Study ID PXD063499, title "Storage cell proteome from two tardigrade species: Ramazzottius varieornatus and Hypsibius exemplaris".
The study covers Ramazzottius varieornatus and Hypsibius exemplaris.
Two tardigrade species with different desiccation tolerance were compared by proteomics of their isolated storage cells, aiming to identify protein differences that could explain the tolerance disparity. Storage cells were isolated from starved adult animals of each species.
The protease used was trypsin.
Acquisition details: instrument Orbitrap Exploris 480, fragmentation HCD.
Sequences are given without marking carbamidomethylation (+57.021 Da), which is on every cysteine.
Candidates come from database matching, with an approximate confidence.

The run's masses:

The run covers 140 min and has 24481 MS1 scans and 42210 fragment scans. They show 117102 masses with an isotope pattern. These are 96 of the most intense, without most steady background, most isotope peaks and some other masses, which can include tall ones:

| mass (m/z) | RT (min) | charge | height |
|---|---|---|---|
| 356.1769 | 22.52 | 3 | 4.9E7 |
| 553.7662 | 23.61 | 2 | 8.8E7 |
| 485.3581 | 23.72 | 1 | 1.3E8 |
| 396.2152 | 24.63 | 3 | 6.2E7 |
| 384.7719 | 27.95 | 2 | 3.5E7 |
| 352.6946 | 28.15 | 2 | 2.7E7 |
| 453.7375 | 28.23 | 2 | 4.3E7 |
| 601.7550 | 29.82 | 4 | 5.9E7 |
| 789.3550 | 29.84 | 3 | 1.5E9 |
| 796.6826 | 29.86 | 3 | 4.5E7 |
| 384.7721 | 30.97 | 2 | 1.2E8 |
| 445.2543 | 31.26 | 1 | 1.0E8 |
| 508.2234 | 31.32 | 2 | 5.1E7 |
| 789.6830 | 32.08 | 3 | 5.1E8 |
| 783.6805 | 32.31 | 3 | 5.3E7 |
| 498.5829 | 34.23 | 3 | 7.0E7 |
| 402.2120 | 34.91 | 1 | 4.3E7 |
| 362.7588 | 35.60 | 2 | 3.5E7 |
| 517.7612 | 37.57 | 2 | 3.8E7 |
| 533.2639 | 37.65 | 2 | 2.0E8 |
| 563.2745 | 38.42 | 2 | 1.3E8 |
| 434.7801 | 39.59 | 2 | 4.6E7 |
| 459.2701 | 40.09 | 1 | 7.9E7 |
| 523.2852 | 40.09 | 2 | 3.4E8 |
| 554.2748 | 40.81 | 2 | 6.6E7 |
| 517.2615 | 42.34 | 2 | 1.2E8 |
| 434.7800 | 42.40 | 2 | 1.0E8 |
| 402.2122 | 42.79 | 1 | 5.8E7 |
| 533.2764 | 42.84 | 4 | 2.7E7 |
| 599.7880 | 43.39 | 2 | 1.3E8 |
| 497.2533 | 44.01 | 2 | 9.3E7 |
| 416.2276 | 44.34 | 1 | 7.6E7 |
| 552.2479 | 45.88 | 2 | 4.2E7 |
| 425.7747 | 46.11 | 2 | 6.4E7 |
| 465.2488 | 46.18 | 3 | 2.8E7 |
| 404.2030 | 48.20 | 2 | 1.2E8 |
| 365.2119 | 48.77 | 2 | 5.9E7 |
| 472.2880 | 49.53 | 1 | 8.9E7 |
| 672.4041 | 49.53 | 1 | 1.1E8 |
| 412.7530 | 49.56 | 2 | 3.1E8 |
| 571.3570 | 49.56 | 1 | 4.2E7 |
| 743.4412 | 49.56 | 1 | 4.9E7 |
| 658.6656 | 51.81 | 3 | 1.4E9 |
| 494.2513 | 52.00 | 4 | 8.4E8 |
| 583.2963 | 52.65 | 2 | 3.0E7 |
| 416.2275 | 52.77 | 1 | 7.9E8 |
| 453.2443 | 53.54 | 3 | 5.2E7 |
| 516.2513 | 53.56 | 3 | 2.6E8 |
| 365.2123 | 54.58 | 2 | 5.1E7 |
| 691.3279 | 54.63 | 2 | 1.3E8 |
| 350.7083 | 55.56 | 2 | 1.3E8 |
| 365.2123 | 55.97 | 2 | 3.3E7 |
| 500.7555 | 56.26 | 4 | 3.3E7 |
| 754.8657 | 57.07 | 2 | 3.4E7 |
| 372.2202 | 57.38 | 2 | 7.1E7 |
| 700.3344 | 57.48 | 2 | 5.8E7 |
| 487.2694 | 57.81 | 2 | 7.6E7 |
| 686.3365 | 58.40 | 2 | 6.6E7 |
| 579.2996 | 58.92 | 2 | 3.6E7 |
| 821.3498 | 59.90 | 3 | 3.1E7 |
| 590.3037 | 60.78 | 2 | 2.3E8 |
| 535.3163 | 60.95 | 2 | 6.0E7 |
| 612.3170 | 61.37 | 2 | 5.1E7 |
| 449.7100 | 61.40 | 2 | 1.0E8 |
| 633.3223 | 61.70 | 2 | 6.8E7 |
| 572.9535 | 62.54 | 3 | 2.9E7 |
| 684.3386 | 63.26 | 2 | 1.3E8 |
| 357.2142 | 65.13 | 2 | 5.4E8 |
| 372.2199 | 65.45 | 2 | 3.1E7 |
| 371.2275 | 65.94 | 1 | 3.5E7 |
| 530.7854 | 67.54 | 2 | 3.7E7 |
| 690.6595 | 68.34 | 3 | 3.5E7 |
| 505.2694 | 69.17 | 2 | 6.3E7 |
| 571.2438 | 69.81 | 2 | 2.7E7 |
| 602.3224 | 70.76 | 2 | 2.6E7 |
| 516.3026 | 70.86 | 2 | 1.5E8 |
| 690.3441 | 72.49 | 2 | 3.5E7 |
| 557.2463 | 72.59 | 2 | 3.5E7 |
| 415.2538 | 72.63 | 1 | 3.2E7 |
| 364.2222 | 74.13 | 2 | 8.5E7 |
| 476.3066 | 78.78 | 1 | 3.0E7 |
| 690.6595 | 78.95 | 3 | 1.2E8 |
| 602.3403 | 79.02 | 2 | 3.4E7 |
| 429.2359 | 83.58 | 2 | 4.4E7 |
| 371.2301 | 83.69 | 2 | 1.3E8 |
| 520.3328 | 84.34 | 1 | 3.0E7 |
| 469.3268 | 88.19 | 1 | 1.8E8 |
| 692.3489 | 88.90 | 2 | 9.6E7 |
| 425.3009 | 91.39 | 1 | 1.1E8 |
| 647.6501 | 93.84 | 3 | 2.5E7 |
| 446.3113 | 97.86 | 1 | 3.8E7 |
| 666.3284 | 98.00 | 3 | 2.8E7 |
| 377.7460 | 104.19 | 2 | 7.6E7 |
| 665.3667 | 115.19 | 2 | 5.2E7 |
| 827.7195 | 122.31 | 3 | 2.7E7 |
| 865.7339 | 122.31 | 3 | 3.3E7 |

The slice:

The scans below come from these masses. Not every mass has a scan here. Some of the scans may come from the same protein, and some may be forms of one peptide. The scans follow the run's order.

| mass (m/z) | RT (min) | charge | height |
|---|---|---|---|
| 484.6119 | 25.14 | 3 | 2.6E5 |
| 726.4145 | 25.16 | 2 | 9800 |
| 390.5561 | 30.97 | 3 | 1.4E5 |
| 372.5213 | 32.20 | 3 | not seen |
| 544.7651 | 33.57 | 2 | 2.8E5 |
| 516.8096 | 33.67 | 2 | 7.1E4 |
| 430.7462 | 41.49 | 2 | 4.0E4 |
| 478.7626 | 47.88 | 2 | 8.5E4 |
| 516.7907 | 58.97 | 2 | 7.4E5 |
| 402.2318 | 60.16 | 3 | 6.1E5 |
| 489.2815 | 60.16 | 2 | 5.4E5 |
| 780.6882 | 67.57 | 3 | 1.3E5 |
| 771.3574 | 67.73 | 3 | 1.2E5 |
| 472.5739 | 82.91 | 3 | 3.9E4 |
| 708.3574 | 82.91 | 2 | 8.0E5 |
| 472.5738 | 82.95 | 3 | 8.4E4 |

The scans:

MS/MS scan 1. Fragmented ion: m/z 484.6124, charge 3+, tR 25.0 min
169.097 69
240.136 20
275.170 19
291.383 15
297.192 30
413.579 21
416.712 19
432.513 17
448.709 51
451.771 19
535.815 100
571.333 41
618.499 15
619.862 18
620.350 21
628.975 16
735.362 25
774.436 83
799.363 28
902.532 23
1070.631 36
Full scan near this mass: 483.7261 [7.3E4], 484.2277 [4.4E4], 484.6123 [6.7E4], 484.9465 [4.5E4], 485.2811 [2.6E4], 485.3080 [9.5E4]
Annotated peaks: int AP (169.097) | int AAP (240.136) | int PAK (297.192) | y12+++ (413.579) | y8++ (451.771) | y10++ (535.815) | y11++ (571.333) | y12++ (619.862) | y7 (774.436) | y8 (902.532) | y10 (1070.631)
Likeliest peptide: AAAPAPAKPTTTQVK, probability 0.90
From: 60S ribosomal protein L4-B (BV898_13113, A0A1W0WBT7)

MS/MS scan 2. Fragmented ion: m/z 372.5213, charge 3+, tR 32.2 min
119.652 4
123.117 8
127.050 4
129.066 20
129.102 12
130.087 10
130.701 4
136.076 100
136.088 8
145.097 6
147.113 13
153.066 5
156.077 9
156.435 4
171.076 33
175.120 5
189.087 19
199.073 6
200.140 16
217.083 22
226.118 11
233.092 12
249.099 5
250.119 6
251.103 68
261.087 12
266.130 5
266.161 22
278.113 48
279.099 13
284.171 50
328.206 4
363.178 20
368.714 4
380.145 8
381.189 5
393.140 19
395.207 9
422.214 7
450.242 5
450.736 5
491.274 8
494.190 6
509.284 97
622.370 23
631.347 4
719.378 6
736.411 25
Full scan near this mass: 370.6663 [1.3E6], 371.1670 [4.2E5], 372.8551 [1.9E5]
Annotated peaks: y1-H2O (129.102) | y1-NH3 (130.087) | imm. Y (136.076) | y1 (147.113) | a2 (189.087) | b2-H2O (199.073) | b2 (217.083) | int PQ (226.118) | int YN-CO (250.119) | int DY-CO (251.103) | y2-H2O (266.161) | int YN (278.113) | int DY (279.099) | y2 (284.171) | int PQH (363.178) | y6++ (368.714) | b3 (380.145) | int DYN (393.140) | y3-NH3 (395.207) | y7++ (450.242) | y4-H2O (491.274) | b4 (494.190) | y4 (509.284) | y5 (622.370) | y6-NH3 (719.378) | y6 (736.411)
Likeliest peptide: TDYNLPQHK, probability 0.99
From: 60S ribosomal protein L4-B (BV898_13113, A0A1W0WBT7)

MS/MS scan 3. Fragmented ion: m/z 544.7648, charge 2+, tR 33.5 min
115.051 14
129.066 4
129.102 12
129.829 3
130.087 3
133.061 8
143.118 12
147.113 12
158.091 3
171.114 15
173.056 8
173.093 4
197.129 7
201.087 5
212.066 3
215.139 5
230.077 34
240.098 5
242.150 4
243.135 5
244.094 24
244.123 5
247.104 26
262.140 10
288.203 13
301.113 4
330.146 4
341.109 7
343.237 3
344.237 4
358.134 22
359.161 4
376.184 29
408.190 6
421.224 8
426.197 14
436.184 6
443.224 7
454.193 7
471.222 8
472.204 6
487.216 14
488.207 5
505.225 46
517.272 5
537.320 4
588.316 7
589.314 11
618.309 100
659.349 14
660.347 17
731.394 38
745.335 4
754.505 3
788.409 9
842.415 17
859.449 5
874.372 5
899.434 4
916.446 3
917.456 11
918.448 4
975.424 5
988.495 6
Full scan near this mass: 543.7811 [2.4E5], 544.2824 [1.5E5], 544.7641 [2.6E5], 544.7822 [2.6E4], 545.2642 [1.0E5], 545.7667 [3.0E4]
Annotated peaks: b2 (115.051) | y1-H2O (129.102) | y1-NH3 (130.087) | y1 (147.113) | int GD (173.056) | b3-H2O (212.066) | int IE-CO (215.139) | b3 (230.077) | int QI (242.150) | int IE (243.135) | int DQ (244.094) | y2 (262.140) | int GDQ (301.113) | b4-NH3 (341.109) | b4 (358.134) | y3-NH3 (359.161) | y3 (376.184) | y7-H2O++ (421.224) | a5 (443.224) | b5-NH3 (454.193) | b5 (471.222) | int IEND (472.204) | y4-H2O (487.216) | y4-NH3 (488.207) | y4 (505.225) | y5 (618.309) | y6 (731.394) | y7-NH3 (842.415) | y7 (859.449)
Likeliest peptide: GGDQIIENDK, probability 0.99
From: PDZ domain-containing protein (BV898_13589, A0A1W0WAB1)

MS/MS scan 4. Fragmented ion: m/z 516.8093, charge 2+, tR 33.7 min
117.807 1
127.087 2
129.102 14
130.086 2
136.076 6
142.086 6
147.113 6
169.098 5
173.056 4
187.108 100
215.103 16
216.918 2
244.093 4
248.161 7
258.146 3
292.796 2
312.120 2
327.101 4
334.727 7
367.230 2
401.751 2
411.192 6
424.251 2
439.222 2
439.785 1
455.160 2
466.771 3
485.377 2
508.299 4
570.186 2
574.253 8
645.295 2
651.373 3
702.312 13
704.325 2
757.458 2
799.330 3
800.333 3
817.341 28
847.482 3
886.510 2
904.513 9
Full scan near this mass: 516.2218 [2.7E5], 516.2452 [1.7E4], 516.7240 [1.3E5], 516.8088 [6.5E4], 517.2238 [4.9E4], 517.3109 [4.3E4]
Annotated peaks: y1-H2O (129.102) | y1-NH3 (130.086) | imm. Y (136.076) | y1 (147.113) | b2-NH3 (169.098) | y2-H2O (258.146) | y7++ (424.251) | y3 (439.222) | precursor-NH3++ (508.299) | y5 (651.373) | b7 (757.458) | y7 (847.482) | b8 (886.510) | y8 (904.513)
Likeliest peptide: KGPVIVYEK, probability 0.90
From: 60S ribosomal protein L4-B (BV898_13113, A0A1W0WBT7)

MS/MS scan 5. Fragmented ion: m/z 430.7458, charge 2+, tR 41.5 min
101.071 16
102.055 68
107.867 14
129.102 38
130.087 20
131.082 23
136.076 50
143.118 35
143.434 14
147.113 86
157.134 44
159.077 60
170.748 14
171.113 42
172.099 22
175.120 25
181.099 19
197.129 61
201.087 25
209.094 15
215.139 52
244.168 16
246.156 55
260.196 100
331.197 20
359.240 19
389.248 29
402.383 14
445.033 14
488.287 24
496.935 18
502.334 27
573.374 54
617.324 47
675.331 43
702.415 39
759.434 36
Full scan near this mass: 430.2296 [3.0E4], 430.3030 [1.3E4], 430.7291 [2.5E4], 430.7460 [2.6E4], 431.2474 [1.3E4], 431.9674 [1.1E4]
Annotated peaks: nothing assigned
Likeliest peptide: no peptide assigned

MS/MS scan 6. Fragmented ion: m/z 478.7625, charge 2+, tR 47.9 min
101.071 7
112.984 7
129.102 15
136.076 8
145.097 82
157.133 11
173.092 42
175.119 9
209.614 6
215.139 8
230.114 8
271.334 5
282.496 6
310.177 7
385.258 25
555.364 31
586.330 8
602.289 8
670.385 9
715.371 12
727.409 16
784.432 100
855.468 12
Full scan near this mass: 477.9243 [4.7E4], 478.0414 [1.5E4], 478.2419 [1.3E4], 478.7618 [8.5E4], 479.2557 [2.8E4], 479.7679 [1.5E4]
Annotated peaks: a2 (145.097) | b2 (173.092) | y1 (175.119) | b3 (230.114) | y3 (385.258) | y5 (555.364) | y6 (670.385) | y7 (727.409) | y8 (784.432) | y9 (855.468)
Likeliest peptide: TAGGDGLPLR, probability 0.99
From: PDZ domain-containing protein (BV898_13589, A0A1W0WAB1)

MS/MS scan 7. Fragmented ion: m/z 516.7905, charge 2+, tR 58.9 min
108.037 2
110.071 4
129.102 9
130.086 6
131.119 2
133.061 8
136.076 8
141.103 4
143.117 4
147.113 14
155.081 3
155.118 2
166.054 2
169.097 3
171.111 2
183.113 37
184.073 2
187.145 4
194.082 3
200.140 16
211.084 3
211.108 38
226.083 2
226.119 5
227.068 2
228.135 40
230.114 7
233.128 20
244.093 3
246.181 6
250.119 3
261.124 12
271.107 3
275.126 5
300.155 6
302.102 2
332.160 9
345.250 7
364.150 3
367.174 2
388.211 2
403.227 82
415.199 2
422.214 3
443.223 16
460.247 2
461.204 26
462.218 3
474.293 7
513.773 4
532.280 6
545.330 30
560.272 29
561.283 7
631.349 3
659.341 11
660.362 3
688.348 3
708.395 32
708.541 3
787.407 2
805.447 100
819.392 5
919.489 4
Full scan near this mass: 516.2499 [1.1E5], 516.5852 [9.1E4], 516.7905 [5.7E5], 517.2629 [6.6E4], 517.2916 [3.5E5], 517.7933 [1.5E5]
Annotated peaks: y1-H2O (129.102) | y1-NH3 (130.086) | imm. Y (136.076) | y1 (147.113) | a2 (200.140) | b2-NH3 (211.108) | b2 (228.135) | int PY-CO (233.128) | y2 (246.181) | int PY (261.124) | int AEV (300.155) | int PYA (332.160) | y3 (345.250) | int YAE (364.150) | y7++ (403.227) | y8++ (460.247) | int PYAE (461.204) | y4 (474.293) | y5 (545.330) | int PYAEV (560.272) | int PYAEVV (659.341) | y6 (708.395) | y7 (805.447) | y8 (919.489)
Likeliest peptide: LNPYAEVVK, probability 0.99
From: 60S ribosomal protein L4-B (BV898_13113, A0A1W0WBT7)

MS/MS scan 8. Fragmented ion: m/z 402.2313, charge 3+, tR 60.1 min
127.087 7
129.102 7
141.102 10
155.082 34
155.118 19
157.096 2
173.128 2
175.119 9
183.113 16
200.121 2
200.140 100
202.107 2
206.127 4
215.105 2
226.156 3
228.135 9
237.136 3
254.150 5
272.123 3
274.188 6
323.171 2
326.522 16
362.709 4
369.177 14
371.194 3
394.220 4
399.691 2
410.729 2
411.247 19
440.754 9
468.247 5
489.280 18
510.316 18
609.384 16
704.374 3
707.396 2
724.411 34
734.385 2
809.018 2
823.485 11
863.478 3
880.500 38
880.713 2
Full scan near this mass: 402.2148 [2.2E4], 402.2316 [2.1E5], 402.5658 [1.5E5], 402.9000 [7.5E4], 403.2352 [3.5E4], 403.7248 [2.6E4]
Annotated peaks: int PG-CO (127.087) | int GV-CO (129.102) | int PG (155.082) | int GV (157.096) | y1 (175.119) | a2 (200.140) | y3++ (206.127) | b2 (228.135) | int VH (237.136) | int PGV (254.150) | int GVD (272.123) | y2 (274.188) | y9+++ (326.522) | y6++ (362.709) | int PGVD (369.177) | int GVDV (371.194) | y3-NH3 (394.220) | y3 (411.247) | y8++ (440.754) | int PGVDV (468.247) | y9++ (489.280) | y4 (510.316) | y5 (609.384) | y6 (724.411) | y7 (823.485) | y8-NH3 (863.478) | y8 (880.500)
Likeliest peptide: NIPGVDVVHVR, probability 0.99
From: 60S ribosomal protein L4-B (BV898_13113, A0A1W0WBT7)

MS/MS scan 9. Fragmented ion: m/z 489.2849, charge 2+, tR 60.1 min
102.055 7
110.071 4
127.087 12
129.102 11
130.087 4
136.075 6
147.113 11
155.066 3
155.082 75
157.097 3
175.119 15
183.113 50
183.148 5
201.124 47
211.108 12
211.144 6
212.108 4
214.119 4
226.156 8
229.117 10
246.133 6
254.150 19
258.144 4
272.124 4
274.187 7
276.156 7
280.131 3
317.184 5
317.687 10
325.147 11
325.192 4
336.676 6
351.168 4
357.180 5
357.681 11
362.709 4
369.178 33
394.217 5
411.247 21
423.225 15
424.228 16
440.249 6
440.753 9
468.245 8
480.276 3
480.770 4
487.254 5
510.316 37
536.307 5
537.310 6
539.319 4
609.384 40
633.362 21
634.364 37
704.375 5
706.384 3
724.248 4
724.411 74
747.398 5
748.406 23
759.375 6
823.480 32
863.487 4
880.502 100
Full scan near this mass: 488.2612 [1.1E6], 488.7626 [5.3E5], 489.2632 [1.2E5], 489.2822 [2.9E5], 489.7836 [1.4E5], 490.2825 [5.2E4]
Compared with scan 8, this peptide measures about 227.12 Da lighter. The two peak together, so the shorter may have broken off the longer in the ion source. The peaks in common include that scan's y3, y4, y5, y6, y6++, y7, y8 and y8++.
Annotated peaks: imm. H (110.071) | a2 (127.087) | int GV-CO (129.102) | b2 (155.082) | int GV (157.097) | y1 (175.119) | a3 (226.156) | b3 (254.150) | int GVD (272.124) | y2 (274.187) | b4-H2O (351.168) | y6++ (362.709) | b4 (369.178) | y3-NH3 (394.217) | y3 (411.247) | a5 (440.249) | y8++ (440.753) | b5 (468.245) | precursor-H2O++ (480.276) | precursor-NH3++ (480.770) | y4 (510.316) | y5 (609.384) | b7 (704.375) | y6 (724.411) | y7 (823.480) | y8 (880.502)
Likeliest peptide: PGVDVVHVR, probability 0.90
From: 60S ribosomal protein L4-B (BV898_13113, A0A1W0WBT7)

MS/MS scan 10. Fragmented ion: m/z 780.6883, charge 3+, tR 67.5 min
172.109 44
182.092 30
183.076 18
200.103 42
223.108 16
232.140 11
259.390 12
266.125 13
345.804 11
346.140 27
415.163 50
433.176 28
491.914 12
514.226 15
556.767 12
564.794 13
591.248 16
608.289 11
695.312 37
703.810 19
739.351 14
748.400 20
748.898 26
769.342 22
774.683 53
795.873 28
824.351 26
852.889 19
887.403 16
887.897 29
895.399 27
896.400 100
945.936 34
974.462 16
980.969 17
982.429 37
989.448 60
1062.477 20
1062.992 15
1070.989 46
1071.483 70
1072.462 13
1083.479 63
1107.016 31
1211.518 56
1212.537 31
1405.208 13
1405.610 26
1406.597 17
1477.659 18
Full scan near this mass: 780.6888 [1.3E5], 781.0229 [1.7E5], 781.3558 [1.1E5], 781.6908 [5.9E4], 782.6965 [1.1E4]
Annotated peaks: a2 (172.109) | b2-H2O (182.092) | b2-NH3 (183.076) | b2 (200.103) | y2 (232.140) | int HQ (266.125) | b3-NH3 (346.140) | b4-NH3 (433.176) | y5-NH3 (591.248) | y5 (608.289) | y6 (695.312) | precursor-H2O+++ (774.683) | y7 (824.351) | y16++ (852.889) | y17-H2O++ (887.403) | y17-NH3++ (887.897) | y8 (895.399) | y17++ (896.400) | y18++ (945.936) | b10-H2O (974.462) | y9 (982.429) | y19++ (989.448) | y20-NH3++ (1062.477) | y20++ (1070.989) | y20++ isotope (1071.483) | y10 (1083.479) | y11 (1211.518) | y13 (1405.610)
Likeliest peptide: QAYSVSDLAGHQTSAESW(diox)GTGR, probability 0.85
From: 60S ribosomal protein L4-B (BV898_13113, A0A1W0WBT7)

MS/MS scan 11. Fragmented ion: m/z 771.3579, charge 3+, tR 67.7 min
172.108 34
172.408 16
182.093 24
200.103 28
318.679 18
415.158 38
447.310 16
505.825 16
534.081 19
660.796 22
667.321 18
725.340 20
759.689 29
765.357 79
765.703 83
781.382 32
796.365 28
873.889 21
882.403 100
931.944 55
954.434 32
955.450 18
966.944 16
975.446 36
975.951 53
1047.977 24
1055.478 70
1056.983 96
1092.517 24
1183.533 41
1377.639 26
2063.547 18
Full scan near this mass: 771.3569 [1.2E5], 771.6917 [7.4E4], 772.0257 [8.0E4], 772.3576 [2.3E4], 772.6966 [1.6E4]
Compared with scan 10, this peptide measures about 27.99 Da lighter. The peaks in common include that scan's b2. Moved by the same mass: that scan's y6 to 667.321, y7 to 796.365, y9 to 954.434, y10 to 1055.478, y11 to 1183.533.
Annotated peaks: a2 (172.108) | b2-H2O (182.093) | b2 (200.103) | y12++ (660.796) | y6 (667.321) | precursor-H2O+++ (765.357) | y15++ (781.382) | y7 (796.365) | y17-NH3++ (873.889) | y17++ (882.403) | y18++ (931.944) | y9 (954.434) | y19-NH3++ (966.944) | y19++ (975.446) | y19++ isotope (975.951) | y20-H2O++ (1047.977) | y10 (1055.478) | y20++ (1056.983) | y21++ (1092.517) | y11 (1183.533) | y13 (1377.639)
Likeliest peptide: QAYSVSDLAGHQTSAESW(kyn)GTGR, probability 0.80
From: 60S ribosomal protein L4-B (BV898_13113, A0A1W0WBT7), if the peptide is right

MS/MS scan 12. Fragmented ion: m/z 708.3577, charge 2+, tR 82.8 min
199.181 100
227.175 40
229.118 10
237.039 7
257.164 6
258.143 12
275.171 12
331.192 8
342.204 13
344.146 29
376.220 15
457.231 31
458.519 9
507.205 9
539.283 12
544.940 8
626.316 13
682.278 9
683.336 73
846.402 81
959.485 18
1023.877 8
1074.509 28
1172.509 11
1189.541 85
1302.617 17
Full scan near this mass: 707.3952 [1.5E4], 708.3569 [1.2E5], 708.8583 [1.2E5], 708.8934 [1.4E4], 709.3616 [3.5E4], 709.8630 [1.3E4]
Annotated peaks: a2 (199.181) | b2 (227.175) | int LD (229.118) | y2-NH3 (258.143) | y2 (275.171) | b3 (342.204) | int LDD (344.146) | y3 (376.220) | b4 (457.231) | y4 (539.283) | y5 (626.316) | y6 (683.336) | y7 (846.402) | y8 (959.485) | y9 (1074.509) | y10-NH3 (1172.509) | y10 (1189.541) | y11 (1302.617)
Likeliest peptide: LLDDLYGSYTQK, probability 0.99
From: 60S ribosomal protein L4-B (BV898_13113, A0A1W0WBT7)

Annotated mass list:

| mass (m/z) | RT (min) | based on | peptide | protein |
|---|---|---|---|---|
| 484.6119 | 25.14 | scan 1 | AAAPAPAKPTTTQVK | 60S ribosomal protein L4-B (A0A1W0WBT7) |
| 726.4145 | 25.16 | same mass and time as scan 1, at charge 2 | AAAPAPAKPTTTQVK | 60S ribosomal protein L4-B (A0A1W0WBT7) |
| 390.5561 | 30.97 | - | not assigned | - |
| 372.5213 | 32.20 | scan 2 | TDYNLPQHK | 60S ribosomal protein L4-B (A0A1W0WBT7) |
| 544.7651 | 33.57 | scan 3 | GGDQIIENDK | PDZ domain-containing protein (A0A1W0WAB1) |
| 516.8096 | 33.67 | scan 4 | KGPVIVYEK | 60S ribosomal protein L4-B (A0A1W0WBT7) |
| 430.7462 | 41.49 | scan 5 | not assigned | - |
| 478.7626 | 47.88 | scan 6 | TAGGDGLPLR | PDZ domain-containing protein (A0A1W0WAB1) |
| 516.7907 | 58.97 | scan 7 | LNPYAEVVK | 60S ribosomal protein L4-B (A0A1W0WBT7) |
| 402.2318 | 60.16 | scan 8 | NIPGVDVVHVR | 60S ribosomal protein L4-B (A0A1W0WBT7) |
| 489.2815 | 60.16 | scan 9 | PGVDVVHVR | 60S ribosomal protein L4-B (A0A1W0WBT7) |
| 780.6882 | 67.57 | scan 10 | QAYSVSDLAGHQTSAESW(diox)GTGR | 60S ribosomal protein L4-B (A0A1W0WBT7) |
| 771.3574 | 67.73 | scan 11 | QAYSVSDLAGHQTSAESW(kyn)GTGR (uncertain) | 60S ribosomal protein L4-B (A0A1W0WBT7), if the peptide is right |
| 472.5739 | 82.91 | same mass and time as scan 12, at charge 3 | LLDDLYGSYTQK | 60S ribosomal protein L4-B (A0A1W0WBT7) |
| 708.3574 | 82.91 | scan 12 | LLDDLYGSYTQK | 60S ribosomal protein L4-B (A0A1W0WBT7) |
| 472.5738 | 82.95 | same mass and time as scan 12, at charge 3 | LLDDLYGSYTQK | 60S ribosomal protein L4-B (A0A1W0WBT7) |

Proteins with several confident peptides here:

- Scans 1, 2, 4, 7, 8, 9, 10 and 12: 8 peptides of 60S ribosomal protein L4-B (BV898_13113, A0A1W0WBT7). These scans cover residues 136-157, 291-299, 309-319, 345-356, 361-369, 414-422 and 451-465 of its 472 residues. Scan 11 may belong here too.
- Scans 3 and 6: 2 peptides of PDZ domain-containing protein (BV898_13589, A0A1W0WAB1). These scans cover residues 303-312 and 369-378 of its 493 residues.